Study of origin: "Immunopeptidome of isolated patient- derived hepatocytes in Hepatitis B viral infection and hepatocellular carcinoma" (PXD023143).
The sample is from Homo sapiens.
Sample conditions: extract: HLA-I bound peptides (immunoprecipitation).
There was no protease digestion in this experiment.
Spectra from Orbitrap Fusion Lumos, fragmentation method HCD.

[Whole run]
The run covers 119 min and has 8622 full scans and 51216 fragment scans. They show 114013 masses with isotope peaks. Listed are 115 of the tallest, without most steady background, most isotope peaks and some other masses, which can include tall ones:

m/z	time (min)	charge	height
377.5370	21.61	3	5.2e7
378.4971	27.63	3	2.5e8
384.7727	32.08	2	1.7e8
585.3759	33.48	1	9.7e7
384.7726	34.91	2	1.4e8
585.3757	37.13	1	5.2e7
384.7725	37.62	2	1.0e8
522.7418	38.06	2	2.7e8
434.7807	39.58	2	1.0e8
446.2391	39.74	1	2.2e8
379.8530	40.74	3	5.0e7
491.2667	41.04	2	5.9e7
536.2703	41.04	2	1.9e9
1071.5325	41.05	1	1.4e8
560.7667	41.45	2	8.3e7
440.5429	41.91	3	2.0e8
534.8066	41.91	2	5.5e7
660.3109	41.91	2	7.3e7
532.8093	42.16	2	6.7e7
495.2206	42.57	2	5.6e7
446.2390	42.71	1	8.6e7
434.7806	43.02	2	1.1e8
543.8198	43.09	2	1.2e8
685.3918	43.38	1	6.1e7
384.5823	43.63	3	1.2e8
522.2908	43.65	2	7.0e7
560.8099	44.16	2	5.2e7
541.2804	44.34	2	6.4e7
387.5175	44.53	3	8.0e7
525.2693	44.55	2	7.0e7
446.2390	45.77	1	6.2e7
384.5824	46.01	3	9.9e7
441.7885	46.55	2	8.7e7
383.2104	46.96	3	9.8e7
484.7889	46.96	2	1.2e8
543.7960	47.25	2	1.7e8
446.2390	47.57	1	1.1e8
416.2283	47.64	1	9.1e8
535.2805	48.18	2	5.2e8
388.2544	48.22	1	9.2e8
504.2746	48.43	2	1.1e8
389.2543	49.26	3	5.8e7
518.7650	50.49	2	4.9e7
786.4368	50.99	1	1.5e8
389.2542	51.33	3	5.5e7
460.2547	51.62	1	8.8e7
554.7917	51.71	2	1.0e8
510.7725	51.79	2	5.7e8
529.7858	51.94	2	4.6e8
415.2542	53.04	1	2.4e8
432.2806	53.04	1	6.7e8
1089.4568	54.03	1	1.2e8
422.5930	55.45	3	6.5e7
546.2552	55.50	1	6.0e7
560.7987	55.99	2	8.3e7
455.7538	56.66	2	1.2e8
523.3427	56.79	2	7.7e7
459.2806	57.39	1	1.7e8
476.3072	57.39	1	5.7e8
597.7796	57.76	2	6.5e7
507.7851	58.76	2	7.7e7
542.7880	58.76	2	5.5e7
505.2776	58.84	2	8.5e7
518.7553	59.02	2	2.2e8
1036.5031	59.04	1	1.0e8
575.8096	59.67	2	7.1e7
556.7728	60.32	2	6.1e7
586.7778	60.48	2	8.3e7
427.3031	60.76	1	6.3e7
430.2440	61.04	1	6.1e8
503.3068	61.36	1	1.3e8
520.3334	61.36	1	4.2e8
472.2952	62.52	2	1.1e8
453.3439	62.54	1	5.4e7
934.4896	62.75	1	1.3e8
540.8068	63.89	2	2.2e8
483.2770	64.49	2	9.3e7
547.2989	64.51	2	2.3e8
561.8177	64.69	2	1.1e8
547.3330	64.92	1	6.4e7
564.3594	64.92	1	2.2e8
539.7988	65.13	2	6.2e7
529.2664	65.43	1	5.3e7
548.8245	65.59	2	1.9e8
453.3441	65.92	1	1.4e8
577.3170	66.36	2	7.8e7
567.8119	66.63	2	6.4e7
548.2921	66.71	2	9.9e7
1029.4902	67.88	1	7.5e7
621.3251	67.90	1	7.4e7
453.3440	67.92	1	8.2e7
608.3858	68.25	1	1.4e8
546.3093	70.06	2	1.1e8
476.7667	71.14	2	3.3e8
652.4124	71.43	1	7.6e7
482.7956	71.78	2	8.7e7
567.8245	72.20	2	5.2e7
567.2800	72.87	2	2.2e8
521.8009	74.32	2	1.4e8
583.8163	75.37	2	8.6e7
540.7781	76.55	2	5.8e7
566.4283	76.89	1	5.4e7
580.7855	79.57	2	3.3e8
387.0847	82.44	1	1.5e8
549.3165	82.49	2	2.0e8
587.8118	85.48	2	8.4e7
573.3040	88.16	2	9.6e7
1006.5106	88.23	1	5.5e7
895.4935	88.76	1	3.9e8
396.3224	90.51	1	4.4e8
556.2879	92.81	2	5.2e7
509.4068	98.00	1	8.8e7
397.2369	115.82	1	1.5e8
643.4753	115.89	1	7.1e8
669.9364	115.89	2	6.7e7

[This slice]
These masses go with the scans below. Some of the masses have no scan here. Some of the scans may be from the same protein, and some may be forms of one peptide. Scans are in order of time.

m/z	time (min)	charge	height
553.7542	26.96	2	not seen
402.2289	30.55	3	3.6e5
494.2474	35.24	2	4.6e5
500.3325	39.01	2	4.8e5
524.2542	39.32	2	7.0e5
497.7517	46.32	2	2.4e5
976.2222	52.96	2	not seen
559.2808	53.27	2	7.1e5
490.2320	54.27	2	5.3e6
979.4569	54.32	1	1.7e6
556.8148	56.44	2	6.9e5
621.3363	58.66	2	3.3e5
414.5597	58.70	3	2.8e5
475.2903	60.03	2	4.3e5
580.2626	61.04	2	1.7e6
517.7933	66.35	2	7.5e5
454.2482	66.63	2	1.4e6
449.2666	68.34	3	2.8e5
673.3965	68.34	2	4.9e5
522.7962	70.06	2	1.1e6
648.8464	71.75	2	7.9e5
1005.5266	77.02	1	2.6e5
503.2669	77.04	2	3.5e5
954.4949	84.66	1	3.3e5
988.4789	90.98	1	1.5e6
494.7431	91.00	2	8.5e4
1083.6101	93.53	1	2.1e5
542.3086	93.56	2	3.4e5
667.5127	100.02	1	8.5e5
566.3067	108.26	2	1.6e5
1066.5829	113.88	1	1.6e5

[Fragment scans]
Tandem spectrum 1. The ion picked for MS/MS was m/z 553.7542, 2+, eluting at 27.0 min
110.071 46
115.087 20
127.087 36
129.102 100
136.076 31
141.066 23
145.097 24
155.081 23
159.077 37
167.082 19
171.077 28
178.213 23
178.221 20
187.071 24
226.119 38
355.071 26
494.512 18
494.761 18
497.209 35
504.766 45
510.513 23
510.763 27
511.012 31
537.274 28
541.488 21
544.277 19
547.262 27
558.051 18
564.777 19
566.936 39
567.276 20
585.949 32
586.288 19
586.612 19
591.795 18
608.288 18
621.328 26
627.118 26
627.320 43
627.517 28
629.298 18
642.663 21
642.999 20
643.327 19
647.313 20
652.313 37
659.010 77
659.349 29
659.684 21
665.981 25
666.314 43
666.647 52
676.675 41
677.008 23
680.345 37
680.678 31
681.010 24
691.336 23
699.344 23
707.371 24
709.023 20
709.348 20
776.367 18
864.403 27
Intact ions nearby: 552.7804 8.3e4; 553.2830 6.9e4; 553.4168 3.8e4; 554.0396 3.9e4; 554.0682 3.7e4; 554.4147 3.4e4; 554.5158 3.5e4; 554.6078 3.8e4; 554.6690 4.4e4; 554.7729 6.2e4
Ions assigned: none
Candidate sequences: no reliable match

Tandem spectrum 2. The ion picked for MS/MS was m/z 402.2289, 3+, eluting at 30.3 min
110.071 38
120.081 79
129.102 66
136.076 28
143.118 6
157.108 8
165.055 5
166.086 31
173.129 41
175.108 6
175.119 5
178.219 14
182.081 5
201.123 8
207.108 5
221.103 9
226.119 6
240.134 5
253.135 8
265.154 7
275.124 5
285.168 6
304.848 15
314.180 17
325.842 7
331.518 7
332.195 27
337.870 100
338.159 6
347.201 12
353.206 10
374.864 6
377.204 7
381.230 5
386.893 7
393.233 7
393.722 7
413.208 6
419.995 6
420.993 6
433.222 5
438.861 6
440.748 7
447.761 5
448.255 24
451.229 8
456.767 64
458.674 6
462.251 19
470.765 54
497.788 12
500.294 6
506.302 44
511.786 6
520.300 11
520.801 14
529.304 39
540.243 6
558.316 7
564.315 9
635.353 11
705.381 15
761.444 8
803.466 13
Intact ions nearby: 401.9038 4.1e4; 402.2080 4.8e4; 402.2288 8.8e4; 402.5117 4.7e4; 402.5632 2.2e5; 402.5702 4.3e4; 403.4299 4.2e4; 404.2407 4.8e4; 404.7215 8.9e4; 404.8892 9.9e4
Ions assigned:
166.086 → y1
265.154 → y2
558.316 → y4
705.381 → y5
285.168 → b2
500.294 → b4
803.466 → b6
470.765 → b7^2+
520.300 → b8^2+
393.233 → b6-18^2+
393.722 → b6-17^2+
462.251 → b7-17^2+
511.786 → b8-17^2+
110.071 → Imm-H
120.081 → Imm-F
520.801 → b8^2+ M+1
Candidate sequences: {"RQSKFRHVF": "99%"}
From: Coronin-1B (CORO1B, Q9BR76) (or a close relative)

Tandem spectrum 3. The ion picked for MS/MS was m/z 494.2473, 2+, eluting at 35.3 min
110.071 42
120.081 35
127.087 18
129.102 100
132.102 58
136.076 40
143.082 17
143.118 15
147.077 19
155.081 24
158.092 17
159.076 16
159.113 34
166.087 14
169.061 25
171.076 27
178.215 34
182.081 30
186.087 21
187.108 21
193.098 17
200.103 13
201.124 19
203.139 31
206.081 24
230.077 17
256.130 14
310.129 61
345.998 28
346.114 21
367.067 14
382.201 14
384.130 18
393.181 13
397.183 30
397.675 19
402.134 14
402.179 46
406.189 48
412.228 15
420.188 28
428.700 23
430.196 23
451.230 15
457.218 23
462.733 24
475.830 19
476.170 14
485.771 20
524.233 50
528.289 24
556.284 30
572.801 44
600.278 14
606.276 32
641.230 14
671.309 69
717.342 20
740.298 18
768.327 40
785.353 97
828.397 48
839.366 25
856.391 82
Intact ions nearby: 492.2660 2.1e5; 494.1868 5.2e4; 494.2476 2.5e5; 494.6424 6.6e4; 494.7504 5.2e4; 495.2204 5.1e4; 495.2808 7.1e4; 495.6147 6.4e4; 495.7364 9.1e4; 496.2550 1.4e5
Ions assigned:
132.102 → y1
203.139 → y2
186.087 → b2
457.218 → b4
556.284 → b5
671.309 → b6
785.353 → b7
393.181 → b7^2+
856.391 → b8
428.700 → b8^2+
169.061 → b2-17
768.327 → b7-17
839.366 → b8-17
420.188 → b8-17^2+
158.092 → a2
528.289 → a5
828.397 → a8
Candidate sequences: {"GQRDVDNAL": "99%"}
From: Talin-1 (TLN1, Q9Y490)

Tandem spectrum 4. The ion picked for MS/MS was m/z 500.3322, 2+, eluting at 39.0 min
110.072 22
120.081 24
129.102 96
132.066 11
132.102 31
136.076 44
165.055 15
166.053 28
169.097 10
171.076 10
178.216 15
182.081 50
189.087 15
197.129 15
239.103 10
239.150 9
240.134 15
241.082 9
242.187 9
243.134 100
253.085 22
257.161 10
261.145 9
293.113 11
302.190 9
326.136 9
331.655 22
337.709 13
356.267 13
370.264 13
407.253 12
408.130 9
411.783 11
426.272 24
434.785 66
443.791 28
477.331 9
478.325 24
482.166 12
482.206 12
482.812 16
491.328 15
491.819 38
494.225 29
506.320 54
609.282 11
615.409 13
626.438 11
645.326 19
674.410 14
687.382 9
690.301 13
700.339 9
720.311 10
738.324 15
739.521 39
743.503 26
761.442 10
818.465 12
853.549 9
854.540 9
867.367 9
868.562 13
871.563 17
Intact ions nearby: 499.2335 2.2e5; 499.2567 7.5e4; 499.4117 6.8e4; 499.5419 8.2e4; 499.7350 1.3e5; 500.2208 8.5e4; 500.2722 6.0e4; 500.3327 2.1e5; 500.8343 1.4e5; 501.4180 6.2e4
Ions assigned:
132.102 → y1
261.145 → y2
615.409 → y5
743.503 → y6
871.563 → y7
257.161 → b2
626.438 → b5
739.521 → b6
370.264 → b6^2+
868.562 → b7
434.785 → b7^2+
243.134 → y2-18
853.549 → y7-18
854.540 → y7-17
239.150 → b2-18
240.134 → b2-17
426.272 → b7-17^2+
491.328 → prec-18^2+
491.819 → prec-17^2+
Candidate sequences: {"KQKKLIEL": "99%"}
From: Glucosidase 2 subunit beta (PRKCSH, P14314)

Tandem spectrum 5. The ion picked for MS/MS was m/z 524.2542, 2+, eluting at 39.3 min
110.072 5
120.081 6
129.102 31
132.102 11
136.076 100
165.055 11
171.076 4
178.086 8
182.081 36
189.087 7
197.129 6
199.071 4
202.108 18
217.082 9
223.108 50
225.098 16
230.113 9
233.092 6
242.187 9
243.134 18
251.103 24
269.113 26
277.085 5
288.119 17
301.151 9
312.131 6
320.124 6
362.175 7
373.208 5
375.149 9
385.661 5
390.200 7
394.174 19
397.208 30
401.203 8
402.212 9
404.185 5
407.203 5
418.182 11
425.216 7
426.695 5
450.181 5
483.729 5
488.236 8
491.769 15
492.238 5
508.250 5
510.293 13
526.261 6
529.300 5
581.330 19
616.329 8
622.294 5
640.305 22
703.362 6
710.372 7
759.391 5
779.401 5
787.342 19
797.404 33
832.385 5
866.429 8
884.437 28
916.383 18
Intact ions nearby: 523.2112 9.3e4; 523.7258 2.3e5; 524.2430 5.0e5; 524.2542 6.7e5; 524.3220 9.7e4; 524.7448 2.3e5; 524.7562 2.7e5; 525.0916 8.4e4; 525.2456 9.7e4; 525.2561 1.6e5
Ions assigned:
182.081 → y1
269.113 → y2
397.208 → y3
510.293 → y4
581.330 → y5
710.372 → y6
797.404 → y7
884.437 → y8
251.103 → b2
779.401 → b7
390.200 → b7^2+
866.429 → b8
233.092 → b2-18
320.124 → b3-18
223.108 → a2
189.087 → int SE-28
199.071 → int SE-18
217.082 → int SE
242.187 → int IK
288.119 → int SEA
375.149 → int SSEA
401.203 → int SEAI
136.076 → Imm-Y
Candidate sequences: {"YSSEAIKSY": "99%"}
From: Unconventional myosin-VI (MYO6, Q9UM54)

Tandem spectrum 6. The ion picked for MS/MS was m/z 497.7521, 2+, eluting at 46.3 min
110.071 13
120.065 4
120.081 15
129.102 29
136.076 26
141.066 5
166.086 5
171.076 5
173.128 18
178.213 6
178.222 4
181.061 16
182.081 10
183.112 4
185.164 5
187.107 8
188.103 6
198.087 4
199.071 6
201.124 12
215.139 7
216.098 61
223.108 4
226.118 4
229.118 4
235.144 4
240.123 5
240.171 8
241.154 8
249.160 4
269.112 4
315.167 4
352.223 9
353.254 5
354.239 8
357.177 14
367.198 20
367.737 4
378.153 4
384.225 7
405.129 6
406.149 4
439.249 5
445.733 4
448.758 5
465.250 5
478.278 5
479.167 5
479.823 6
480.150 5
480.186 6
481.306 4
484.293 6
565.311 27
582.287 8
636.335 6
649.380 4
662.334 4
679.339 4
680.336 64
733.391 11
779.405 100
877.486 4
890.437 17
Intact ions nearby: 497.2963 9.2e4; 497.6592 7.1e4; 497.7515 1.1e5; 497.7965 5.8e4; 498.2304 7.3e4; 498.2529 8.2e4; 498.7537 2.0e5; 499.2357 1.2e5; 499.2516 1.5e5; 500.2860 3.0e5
Ions assigned:
166.086 → y1
223.108 → y2
478.278 → y4
565.311 → y5
680.336 → y6
779.405 → y7
216.098 → b2
315.167 → b3
890.437 → y8-17
198.087 → b2-18
199.071 → b2-17
188.103 → a2
187.107 → int SV
120.081 → Imm-F
Candidate sequences: {"SQVDSVRGF": "99%"}
From: Src substrate cortactin (CTTN, Q14247)

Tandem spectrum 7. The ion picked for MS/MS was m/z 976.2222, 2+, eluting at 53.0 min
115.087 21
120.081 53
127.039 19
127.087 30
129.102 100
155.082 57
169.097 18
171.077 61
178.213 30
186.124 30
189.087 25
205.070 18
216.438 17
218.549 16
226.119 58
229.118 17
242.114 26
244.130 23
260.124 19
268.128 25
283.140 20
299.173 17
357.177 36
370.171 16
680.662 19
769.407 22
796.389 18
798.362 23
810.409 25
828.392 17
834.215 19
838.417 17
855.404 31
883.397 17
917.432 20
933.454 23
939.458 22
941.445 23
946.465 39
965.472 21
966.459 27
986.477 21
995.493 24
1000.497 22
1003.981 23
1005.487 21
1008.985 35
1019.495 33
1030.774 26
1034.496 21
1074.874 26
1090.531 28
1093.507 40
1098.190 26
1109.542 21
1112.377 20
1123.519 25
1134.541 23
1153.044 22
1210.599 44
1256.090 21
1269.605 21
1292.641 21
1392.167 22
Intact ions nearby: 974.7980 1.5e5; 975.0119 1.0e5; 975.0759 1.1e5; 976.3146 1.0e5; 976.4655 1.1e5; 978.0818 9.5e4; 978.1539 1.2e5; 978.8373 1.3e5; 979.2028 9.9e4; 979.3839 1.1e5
Ions assigned: none
Candidate sequences: no peptide assigned

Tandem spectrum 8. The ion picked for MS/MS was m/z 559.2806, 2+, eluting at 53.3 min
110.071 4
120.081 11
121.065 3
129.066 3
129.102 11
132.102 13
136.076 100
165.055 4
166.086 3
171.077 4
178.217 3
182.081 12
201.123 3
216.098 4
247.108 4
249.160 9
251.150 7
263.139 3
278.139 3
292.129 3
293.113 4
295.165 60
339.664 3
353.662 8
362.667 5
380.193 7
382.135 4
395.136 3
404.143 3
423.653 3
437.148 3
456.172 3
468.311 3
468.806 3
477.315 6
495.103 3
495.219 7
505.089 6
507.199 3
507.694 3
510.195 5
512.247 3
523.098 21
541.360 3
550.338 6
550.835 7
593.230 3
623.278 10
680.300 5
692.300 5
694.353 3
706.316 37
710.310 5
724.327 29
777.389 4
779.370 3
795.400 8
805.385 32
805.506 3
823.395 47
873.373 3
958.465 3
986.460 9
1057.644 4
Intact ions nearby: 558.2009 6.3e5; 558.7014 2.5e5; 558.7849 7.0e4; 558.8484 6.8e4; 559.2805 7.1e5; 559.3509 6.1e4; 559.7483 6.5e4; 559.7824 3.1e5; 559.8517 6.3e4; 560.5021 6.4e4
Ions assigned:
132.102 → y1
295.165 → y2
251.150 → b2
380.193 → b3
495.219 → b4
623.278 → b5
724.327 → b6
362.667 → b6^2+
823.395 → b7
986.460 → b8
706.316 → b6-18
353.662 → b6-18^2+
805.385 → b7-18
795.400 → a7
958.465 → a8
201.123 → int TV
263.139 → int VY
382.135 → int HED
510.195 → int HEDQ
110.071 → Imm-H
136.076 → Imm-Y
Candidate sequences: {"IHEDQTVYI": "99%"}
From: Ferric-chelate reductase 1 (FRRS1, Q6ZNA5)

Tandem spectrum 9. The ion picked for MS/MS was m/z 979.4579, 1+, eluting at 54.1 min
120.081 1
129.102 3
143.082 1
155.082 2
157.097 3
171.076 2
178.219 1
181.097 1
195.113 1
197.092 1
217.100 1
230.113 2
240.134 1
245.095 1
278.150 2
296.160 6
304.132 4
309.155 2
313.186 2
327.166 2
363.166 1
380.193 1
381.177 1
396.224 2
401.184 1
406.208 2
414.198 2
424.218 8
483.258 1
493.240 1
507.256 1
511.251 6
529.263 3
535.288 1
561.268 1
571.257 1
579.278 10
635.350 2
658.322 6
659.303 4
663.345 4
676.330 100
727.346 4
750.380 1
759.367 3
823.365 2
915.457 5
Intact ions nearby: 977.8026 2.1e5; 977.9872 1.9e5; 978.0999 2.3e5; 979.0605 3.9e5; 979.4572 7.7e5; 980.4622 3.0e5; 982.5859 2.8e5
Ions assigned:
381.177 → y3
579.278 → y5
676.330 → y6
823.365 → y7
157.097 → b2
304.132 → b3
401.184 → b4
727.346 → b7
363.166 → y3-18
561.268 → y5-18
658.322 → y6-18
659.303 → y6-17
759.367 → y7-64
240.134 → b3-64
535.288 → b6-64
663.345 → b7-64
750.380 → b8-64
129.102 → a2
915.457 → prec-64
195.113 → int PP
217.100 → int M[+15.9949]P-28
230.113 → int TQ
245.095 → int M[+15.9949]P
278.150 → int PPT-18
296.160 → int PPT
309.155 → int PTQ-18
327.166 → int PTQ
414.198 → int PTQS
424.218 → int PPTQ
511.251 → int PPTQS
120.081 → Imm-F
Candidate sequences: {"GVM[+15.9949]PPTQSF": "99%"}
From: ERBB receptor feedback inhibitor 1 (ERRFI1, Q9UJM3)

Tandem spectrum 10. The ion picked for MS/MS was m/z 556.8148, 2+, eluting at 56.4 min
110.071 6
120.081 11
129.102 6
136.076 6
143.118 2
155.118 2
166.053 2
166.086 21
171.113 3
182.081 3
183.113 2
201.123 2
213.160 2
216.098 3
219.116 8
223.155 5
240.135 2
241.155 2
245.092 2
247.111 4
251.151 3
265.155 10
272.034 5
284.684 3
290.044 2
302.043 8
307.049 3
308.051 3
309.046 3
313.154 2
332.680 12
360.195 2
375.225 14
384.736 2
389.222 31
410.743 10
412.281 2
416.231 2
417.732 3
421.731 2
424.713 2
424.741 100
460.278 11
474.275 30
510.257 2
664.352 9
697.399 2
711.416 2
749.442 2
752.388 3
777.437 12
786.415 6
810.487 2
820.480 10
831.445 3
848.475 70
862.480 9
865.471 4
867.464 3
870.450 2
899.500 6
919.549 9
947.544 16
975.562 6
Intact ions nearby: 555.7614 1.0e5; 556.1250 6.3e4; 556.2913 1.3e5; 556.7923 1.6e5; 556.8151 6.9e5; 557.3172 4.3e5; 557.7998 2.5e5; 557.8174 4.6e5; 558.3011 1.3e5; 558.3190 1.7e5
Ions assigned:
166.086 → y1
265.155 → y2
862.480 → y7
975.562 → y8
251.151 → b2
664.352 → b5
332.680 → b5^2+
777.437 → b6
389.222 → b6^2+
848.475 → b7
424.741 → b7^2+
947.544 → b8
474.275 → b8^2+
831.445 → b7-17
416.231 → b7-17^2+
223.155 → a2
749.442 → a6
820.480 → a7
919.549 → a8
143.118 → int AV-28
171.113 → int AV
110.071 → Imm-H
120.081 → Imm-F
Candidate sequences: {"HIRQELAVF": "99%"}
From: Talin-1 (TLN1, Q9Y490)

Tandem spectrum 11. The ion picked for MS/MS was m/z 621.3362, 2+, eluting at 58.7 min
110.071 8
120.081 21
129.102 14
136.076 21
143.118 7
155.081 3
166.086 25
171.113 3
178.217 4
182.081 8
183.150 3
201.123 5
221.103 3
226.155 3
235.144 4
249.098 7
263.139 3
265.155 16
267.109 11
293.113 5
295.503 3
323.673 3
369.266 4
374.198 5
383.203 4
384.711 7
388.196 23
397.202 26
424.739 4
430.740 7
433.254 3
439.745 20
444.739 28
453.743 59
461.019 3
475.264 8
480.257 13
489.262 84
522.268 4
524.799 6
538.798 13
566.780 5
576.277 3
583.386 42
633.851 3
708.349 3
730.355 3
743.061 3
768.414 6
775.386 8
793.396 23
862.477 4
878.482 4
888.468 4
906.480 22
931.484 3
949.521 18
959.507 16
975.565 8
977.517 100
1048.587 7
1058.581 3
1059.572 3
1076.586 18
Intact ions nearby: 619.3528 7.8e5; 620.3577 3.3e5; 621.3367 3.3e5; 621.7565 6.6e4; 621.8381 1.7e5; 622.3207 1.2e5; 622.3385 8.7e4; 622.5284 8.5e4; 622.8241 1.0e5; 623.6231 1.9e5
Relative to scan 10, this peptide measures about 129.04 Da heavier. The peaks in common include scan 10's y1, y2, y7 and y8. Moved by the same mass, divided by the ion's charge: scan 10's b5 to 793.396 (b6 here), b5^2+ to 397.202 (b6^2+ here), b6 to 906.480 (b7 here), b6^2+ to 453.743 (b7^2+ here), b7 to 977.517 (b8 here).
Ions assigned:
166.086 → y1
265.155 → y2
862.477 → y7
975.565 → y8
267.109 → b2
793.396 → b6
397.202 → b6^2+
906.480 → b7
453.743 → b7^2+
977.517 → b8
489.262 → b8^2+
1076.586 → b9
538.798 → b9^2+
249.098 → b2-18
323.673 → b5-18^2+
775.386 → b6-18
388.196 → b6-18^2+
888.468 → b7-18
444.739 → b7-18^2+
959.507 → b8-18
480.257 → b8-18^2+
1058.581 → b9-18
878.482 → a7
949.521 → a8
1048.587 → a9
143.118 → int AV-28
171.113 → int AV
110.071 → Imm-H
120.081 → Imm-F
Candidate sequences: {"EHIRQELAVF": "99%"}
From: Talin-1 (TLN1, Q9Y490)

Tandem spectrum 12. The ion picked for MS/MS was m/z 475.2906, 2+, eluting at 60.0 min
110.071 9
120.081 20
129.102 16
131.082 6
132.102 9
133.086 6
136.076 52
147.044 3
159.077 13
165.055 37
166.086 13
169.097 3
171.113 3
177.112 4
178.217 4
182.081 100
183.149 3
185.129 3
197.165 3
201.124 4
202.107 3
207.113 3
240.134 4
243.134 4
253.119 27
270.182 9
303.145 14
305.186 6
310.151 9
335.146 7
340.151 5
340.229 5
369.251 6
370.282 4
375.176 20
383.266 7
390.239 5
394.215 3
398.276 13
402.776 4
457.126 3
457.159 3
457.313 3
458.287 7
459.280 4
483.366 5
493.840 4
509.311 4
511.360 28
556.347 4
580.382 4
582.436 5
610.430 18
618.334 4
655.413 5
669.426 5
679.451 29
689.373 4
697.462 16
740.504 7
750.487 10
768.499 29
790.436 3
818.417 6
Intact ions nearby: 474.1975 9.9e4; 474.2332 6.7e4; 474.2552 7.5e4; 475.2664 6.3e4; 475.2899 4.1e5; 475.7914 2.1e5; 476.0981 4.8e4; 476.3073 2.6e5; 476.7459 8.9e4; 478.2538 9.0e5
Ions assigned:
182.081 → y1
253.119 → y2
340.151 → y3
398.276 → b4
511.360 → b5
610.430 → b6
697.462 → b7
768.499 → b8
679.451 → b7-18
340.229 → b7-18^2+
750.487 → b8-18
370.282 → a4
483.366 → a5
582.436 → a6
740.504 → a8
131.082 → int SA-28
159.077 → int SA
171.113 → int LG
270.182 → int LGV
369.251 → int GVIV
383.266 → int LGVI
136.076 → Imm-Y
Candidate sequences: {"KLGVIVSAY": "99%"}
From: Tensin-2 (TNS2, Q63HR2)

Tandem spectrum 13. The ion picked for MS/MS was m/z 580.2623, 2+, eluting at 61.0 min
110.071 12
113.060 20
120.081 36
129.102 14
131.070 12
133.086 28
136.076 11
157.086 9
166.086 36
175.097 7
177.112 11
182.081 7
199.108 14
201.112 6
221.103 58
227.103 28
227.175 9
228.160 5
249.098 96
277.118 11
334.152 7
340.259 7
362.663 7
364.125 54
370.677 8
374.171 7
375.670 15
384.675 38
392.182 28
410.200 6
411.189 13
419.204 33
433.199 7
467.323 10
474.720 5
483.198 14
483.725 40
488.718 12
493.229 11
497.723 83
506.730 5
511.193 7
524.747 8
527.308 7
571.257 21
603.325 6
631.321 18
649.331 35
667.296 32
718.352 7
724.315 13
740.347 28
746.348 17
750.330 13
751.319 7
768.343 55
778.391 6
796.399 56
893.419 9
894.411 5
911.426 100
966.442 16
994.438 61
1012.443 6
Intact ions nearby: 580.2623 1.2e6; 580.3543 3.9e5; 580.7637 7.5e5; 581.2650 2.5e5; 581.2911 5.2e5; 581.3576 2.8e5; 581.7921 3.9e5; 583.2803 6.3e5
Ions assigned:
166.086 → y1
392.182 → y3
493.229 → y4
649.331 → y5
796.399 → y6
911.426 → y7
524.747 → y8^2+
249.098 → b2
364.125 → b3
511.193 → b4
667.296 → b5
334.152 → b5^2+
768.343 → b6
384.675 → b6^2+
433.199 → b7^2+
994.438 → b8
497.723 → b8^2+
277.118 → y2-18
374.171 → y3-18
631.321 → y5-18
778.391 → y6-18
893.419 → y7-18
750.330 → b6-18
751.319 → b6-17
375.670 → b6-18^2+
488.718 → b8-18^2+
221.103 → a2
483.198 → a4
740.347 → a6
966.442 → a8
571.257 → prec-18^2+
199.108 → int TP
227.103 → int PE
419.204 → int DFR
110.071 → Imm-H
120.081 → Imm-F
Candidate sequences: {"[-17.0265]-QHDFRTPEF": "99%"}
From: Anoctamin-6 (ANO6, Q4KMQ2)

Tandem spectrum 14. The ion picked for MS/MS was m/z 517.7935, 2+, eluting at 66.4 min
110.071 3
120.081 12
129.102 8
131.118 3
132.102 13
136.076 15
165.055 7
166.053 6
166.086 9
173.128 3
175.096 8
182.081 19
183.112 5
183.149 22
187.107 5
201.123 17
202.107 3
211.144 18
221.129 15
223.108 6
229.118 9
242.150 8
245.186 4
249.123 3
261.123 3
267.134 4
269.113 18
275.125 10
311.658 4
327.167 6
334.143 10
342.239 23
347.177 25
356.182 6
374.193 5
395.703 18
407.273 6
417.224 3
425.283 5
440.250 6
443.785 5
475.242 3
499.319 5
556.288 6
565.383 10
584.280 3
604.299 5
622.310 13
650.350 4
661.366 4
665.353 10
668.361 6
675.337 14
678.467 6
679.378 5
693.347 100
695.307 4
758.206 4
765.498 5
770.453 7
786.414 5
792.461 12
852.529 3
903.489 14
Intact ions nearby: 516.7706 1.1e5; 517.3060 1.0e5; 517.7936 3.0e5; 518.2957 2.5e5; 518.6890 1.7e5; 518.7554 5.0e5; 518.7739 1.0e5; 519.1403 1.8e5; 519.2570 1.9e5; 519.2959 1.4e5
Ions assigned:
132.102 → y1
245.186 → y2
342.239 → y3
275.125 → b2
374.193 → b3
475.242 → b4
622.310 → b5
311.658 → b5^2+
693.347 → b6
347.177 → b6^2+
395.703 → b7^2+
903.489 → b8
356.182 → b3-18
229.118 → b4-18^2+
604.299 → b5-18
675.337 → b6-18
665.353 → a6
173.128 → int VT-28
183.112 → int VT-18
183.149 → int PL-28
201.123 → int VT
211.144 → int PL
221.129 → int TF-28
249.123 → int TF
110.071 → Imm-H
120.081 → Imm-F
Candidate sequences: {"HHVTFAPLL": "99%"}
From: Tensin-2 (TNS2, Q63HR2)

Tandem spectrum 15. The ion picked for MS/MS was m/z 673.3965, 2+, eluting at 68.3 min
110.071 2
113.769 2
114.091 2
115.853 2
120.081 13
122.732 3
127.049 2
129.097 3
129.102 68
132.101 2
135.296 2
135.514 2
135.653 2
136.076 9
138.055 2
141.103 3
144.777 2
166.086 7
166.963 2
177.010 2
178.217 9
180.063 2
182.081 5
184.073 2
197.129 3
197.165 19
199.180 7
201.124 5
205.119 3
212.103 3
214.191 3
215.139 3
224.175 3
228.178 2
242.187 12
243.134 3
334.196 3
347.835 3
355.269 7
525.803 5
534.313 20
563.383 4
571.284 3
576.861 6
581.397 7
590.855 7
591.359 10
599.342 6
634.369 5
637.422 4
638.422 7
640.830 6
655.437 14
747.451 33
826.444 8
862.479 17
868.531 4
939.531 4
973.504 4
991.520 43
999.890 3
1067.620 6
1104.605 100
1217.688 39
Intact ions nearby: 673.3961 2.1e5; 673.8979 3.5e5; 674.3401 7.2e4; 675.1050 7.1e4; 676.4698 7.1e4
Ions assigned:
166.086 → y1
634.369 → y5
747.451 → y6
862.479 → y7
991.520 → y8
1104.605 → y9
1217.688 → y10
242.187 → b2
355.269 → b3
599.342 → b5
868.531 → b7
1067.620 → b9
534.313 → b9^2+
590.855 → b10^2+
973.504 → y8-18
224.175 → b2-18
525.803 → b9-17^2+
214.191 → a2
215.139 → int IE-28
243.134 → int IE
120.081 → Imm-F
591.359 → b10^2+ M+1
Candidate sequences: {"KIIEDLRAQIF": "99%"}
From: Keratin, type I cytoskeletal 18 (KRT18, P05783) (or a close relative)

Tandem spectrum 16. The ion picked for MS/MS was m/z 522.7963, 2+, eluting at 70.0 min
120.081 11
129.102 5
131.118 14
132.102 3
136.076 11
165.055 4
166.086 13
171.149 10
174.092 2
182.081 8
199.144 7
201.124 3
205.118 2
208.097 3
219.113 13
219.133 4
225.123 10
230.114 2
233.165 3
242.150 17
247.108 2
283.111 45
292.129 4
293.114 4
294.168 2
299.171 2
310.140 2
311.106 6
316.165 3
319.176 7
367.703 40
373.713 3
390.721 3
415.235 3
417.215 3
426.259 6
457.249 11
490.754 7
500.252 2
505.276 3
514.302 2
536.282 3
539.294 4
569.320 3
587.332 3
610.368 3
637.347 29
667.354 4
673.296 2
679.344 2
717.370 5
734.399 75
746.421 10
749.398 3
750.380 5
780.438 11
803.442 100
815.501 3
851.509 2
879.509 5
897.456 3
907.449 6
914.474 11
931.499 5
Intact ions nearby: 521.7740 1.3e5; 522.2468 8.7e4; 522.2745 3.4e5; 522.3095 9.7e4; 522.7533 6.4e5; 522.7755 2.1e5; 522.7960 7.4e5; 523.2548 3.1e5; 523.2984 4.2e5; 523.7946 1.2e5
Ions assigned:
166.086 → y1
536.282 → y4
746.421 → y6
373.713 → y6^2+
803.442 → y7
931.499 → y8
242.150 → b2
299.171 → b3
780.438 → b7
390.721 → b7^2+
879.509 → b8
914.474 → y8-17
457.249 → y8-18^2+
225.123 → b2-17
851.509 → a8
120.081 → Imm-F
Candidate sequences: {"LQGPLRDVF": "99%"}
From: Tubulin epsilon chain (TUBE1, Q9UJT0)

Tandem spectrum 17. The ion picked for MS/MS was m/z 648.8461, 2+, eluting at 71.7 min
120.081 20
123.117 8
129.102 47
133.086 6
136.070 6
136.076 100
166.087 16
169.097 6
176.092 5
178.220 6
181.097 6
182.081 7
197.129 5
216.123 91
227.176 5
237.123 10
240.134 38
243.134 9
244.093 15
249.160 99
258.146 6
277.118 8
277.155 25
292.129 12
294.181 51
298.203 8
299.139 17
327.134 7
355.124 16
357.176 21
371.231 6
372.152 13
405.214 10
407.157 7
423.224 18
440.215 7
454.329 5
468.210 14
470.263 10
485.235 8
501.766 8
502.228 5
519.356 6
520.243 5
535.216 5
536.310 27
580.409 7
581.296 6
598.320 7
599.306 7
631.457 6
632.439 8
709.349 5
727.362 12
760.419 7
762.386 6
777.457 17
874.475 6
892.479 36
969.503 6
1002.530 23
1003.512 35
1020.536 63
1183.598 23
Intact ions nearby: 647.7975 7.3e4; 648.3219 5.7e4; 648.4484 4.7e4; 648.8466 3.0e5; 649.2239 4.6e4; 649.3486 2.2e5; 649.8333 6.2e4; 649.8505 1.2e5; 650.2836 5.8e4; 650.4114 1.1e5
Ions assigned:
166.087 → y1
294.181 → y2
423.224 → y3
536.310 → y4
777.457 → y6
892.479 → y7
1020.536 → y8
1183.598 → y9
277.155 → b2
405.214 → b3
520.243 → b4
874.475 → b7
1003.512 → b8
760.419 → y6-17
1002.530 → y8-18
501.766 → y8-18^2+
502.228 → b4-18
249.160 → a2
227.176 → int IL
240.134 → int EK-18
243.134 → int LE
244.093 → int QD
258.146 → int EK
292.129 → int YQ
357.176 → int DQI
371.231 → int LEK
372.152 → int QDQ
407.157 → int YQD
470.263 → int DQIL
485.235 → int QDQI
535.216 → int YQDQ
120.081 → Imm-F
136.076 → Imm-Y
Candidate sequences: {"LYQDQILEKF": "99%"}
From: Tubulin epsilon chain (TUBE1, Q9UJT0)

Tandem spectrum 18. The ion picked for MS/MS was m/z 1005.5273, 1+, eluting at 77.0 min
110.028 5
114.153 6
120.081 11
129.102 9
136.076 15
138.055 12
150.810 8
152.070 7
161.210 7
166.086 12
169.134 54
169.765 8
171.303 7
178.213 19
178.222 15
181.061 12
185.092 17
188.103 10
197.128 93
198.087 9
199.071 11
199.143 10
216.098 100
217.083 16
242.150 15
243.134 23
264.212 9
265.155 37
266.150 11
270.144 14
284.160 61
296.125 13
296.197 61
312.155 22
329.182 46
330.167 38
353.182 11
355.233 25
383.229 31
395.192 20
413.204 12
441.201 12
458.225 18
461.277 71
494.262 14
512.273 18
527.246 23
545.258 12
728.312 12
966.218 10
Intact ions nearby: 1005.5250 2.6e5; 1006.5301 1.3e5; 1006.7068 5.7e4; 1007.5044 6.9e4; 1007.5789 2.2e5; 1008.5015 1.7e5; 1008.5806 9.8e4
Ions assigned:
166.086 → y1
265.155 → y2
461.277 → y4
216.098 → b2
329.182 → b3
458.225 → b4
545.258 → b5
441.201 → b4-17
527.246 → b5-18
188.103 → a2
266.150 → int SPV-18
284.160 → int SPV
296.197 → int PVV
312.155 → int LES-18
330.167 → int LES
383.229 → int SPVV
413.204 → int ESPV
120.081 → Imm-F
Candidate sequences: {"SQLESPVVF": "99%"}
From: Ethanolamine kinase 2 (ETNK2, Q9NVF9)

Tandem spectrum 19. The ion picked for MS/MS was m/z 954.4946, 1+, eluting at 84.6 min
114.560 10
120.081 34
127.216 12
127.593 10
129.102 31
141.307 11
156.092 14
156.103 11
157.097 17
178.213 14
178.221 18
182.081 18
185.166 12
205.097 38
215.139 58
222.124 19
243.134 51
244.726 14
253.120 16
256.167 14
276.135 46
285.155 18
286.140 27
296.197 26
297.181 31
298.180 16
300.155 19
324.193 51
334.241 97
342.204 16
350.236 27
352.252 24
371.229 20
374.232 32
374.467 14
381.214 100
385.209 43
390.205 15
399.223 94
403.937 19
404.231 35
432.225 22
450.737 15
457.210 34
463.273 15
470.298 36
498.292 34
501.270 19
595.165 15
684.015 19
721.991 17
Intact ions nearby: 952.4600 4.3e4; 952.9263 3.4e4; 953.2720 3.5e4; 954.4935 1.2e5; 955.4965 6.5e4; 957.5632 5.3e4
Ions assigned:
182.081 → y1
253.120 → y2
457.210 → y4
243.134 → b2
342.204 → b3
399.223 → b4
498.292 → b5
381.214 → b4-18
215.139 → a2
371.229 → a4
470.298 → a5
256.167 → int VGV
276.135 → int FGA
120.081 → Imm-F
Candidate sequences: {"ELVGVFGAY": "99%"}
From: Protein CEBPZOS (CEBPZOS, A8MTT3)

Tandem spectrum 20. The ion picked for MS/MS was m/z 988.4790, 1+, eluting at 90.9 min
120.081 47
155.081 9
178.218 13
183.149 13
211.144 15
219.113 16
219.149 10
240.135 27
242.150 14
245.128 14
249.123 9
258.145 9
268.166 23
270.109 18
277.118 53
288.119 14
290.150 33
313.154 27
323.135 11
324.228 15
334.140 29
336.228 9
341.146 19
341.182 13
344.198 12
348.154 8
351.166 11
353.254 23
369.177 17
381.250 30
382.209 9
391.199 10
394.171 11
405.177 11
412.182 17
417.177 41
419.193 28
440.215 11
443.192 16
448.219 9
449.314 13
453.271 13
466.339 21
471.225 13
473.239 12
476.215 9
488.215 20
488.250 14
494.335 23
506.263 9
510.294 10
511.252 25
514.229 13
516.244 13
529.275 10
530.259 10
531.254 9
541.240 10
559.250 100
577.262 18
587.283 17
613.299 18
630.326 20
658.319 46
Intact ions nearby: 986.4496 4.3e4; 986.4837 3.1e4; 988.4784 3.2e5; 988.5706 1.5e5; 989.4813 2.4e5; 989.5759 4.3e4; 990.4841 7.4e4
Ions assigned:
313.154 → y2
290.150 → b3
419.193 → b4
476.215 → b5
577.262 → b6
559.250 → b6-18
658.319 → b7-18
391.199 → a4
448.219 → a5
240.135 → int GTV-18
258.145 → int GTV
270.109 → int EGT-18
288.119 → int EGT
334.140 → int FEG
348.154 → int AFE
405.177 → int AFEG
120.081 → Imm-F
Candidate sequences: {"AAFEGTVFF": "90%"}
From: Phospholipid-transporting ATPase IG (ATP11C, Q8NB49)

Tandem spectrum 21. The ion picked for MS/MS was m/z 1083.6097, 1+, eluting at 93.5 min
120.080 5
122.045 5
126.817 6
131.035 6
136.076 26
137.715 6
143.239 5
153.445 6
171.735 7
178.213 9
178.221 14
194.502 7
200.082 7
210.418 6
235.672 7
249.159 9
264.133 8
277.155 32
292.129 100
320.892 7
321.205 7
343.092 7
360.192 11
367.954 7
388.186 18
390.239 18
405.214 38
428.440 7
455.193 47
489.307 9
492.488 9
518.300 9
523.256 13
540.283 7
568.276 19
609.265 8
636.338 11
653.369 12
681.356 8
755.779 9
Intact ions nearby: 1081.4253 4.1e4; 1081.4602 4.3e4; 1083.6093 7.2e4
Ions assigned:
292.129 → b2
455.193 → b3
568.276 → b4
681.356 → b5
264.133 → a2
540.283 → a4
653.369 → a5
390.239 → int YLL
405.214 → int QYL
489.307 → int YLLV
518.300 → int QYLL
136.076 → Imm-Y
Candidate sequences: {"YQYLLVTAL": "95%"}
From: Serine palmitoyltransferase small subunit A (SPTSSA, Q969W0)

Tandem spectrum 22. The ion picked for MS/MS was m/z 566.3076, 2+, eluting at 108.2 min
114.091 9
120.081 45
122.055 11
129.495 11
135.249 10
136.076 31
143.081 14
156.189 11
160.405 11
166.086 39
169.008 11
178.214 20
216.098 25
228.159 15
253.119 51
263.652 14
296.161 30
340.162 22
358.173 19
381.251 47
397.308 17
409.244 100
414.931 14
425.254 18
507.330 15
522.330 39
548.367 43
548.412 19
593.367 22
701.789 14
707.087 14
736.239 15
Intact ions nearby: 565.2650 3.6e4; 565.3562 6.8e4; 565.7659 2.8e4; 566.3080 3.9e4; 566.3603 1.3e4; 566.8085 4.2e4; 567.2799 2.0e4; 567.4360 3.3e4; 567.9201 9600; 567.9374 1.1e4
Ions assigned:
166.086 → y1
253.119 → y2
296.161 → b3
409.244 → b4
522.330 → b5
593.367 → b6
381.251 → a4
143.081 → int AA
216.098 → int SQ
358.173 → int AASQ
120.081 → Imm-F
Candidate sequences: {"[-17.0265]-QLALIAASQSF": "99%"}
From: Talin-1 (TLN1, Q9Y490)

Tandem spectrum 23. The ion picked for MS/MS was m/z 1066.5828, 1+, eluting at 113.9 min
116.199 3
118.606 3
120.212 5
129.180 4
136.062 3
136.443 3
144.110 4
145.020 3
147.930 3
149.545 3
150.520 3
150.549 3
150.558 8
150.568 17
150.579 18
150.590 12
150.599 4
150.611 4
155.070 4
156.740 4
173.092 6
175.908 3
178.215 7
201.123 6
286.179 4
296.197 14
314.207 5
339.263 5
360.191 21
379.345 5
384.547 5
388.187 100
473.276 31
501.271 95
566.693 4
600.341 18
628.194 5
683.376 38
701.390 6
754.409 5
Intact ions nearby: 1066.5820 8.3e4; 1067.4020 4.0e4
Ions assigned:
388.187 → b3
501.271 → b4
600.341 → b5
701.390 → b6
683.376 → b6-18
754.409 → b7-18
360.191 → a3
473.276 → a4
173.092 → int TA
201.123 → int VT
296.197 → int LVT-18
314.207 → int LVT
Candidate sequences: {"[-17.0265]-QYLLVTALY": "98%"}
From: Serine palmitoyltransferase small subunit A (SPTSSA, Q969W0)

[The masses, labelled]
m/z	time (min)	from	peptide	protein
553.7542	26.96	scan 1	unlabelled	-
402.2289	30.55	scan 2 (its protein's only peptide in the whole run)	RQSKFRHVF	CORO1B (or a close relative) (rests on one peptide)
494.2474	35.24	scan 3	GQRDVDNAL	TLN1
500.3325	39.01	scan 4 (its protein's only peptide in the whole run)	KQKKLIEL	PRKCSH (rests on one peptide)
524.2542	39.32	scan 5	YSSEAIKSY	MYO6
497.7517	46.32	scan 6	SQVDSVRGF	CTTN
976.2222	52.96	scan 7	unlabelled	-
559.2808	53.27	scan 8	IHEDQTVYI	FRRS1
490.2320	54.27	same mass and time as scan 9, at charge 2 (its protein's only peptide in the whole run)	GVM[+15.9949]PPTQSF	ERRFI1 (rests on one peptide)
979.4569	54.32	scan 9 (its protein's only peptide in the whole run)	GVM[+15.9949]PPTQSF	ERRFI1 (rests on one peptide)
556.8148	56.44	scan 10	HIRQELAVF	TLN1
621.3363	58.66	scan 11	EHIRQELAVF	TLN1
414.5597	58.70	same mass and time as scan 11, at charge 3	EHIRQELAVF	TLN1
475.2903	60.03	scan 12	KLGVIVSAY	TNS2
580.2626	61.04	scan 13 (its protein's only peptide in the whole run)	[-17.0265]-QHDFRTPEF	ANO6 (rests on one peptide)
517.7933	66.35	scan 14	HHVTFAPLL	TNS2
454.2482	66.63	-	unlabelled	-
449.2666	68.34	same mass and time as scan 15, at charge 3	KIIEDLRAQIF	KRT18 (or a close relative)
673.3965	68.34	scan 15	KIIEDLRAQIF	KRT18 (or a close relative)
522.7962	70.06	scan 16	LQGPLRDVF	TUBE1
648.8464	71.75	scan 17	LYQDQILEKF	TUBE1
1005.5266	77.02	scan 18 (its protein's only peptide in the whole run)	SQLESPVVF	ETNK2 (rests on one peptide)
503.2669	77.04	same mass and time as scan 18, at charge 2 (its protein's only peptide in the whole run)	SQLESPVVF	ETNK2 (rests on one peptide)
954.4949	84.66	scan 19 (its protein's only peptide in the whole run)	ELVGVFGAY	CEBPZOS (rests on one peptide)
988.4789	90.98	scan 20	AAFEGTVFF	ATP11C
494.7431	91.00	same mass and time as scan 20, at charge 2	AAFEGTVFF	ATP11C
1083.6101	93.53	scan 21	YQYLLVTAL	SPTSSA
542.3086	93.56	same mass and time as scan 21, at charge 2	YQYLLVTAL	SPTSSA
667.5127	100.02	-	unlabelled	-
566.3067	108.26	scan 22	[-17.0265]-QLALIAASQSF	TLN1
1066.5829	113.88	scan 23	[-17.0265]-QYLLVTALY	SPTSSA

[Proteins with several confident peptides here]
- Scans 3, 10, 11 and 22: 4 peptides of Talin-1 (TLN1, Q9Y490). These scans cover residues 983-993, 1205-1213 and 2151-2160 of its 2541 residues.
- Scans 12 and 14: 2 peptides of Tensin-2 (TNS2, Q63HR2). These scans cover residues 237-245 and 1103-1111 of its 1409 residues.
- Scans 16 and 17: 2 peptides of Tubulin epsilon chain (TUBE1, Q9UJT0). These scans cover residues 85-93 and 119-128 of its 475 residues.
- Scans 21 and 23: 2 peptides of Serine palmitoyltransferase small subunit A (SPTSSA, Q969W0). These scans cover residues 18-27 of its 71 residues.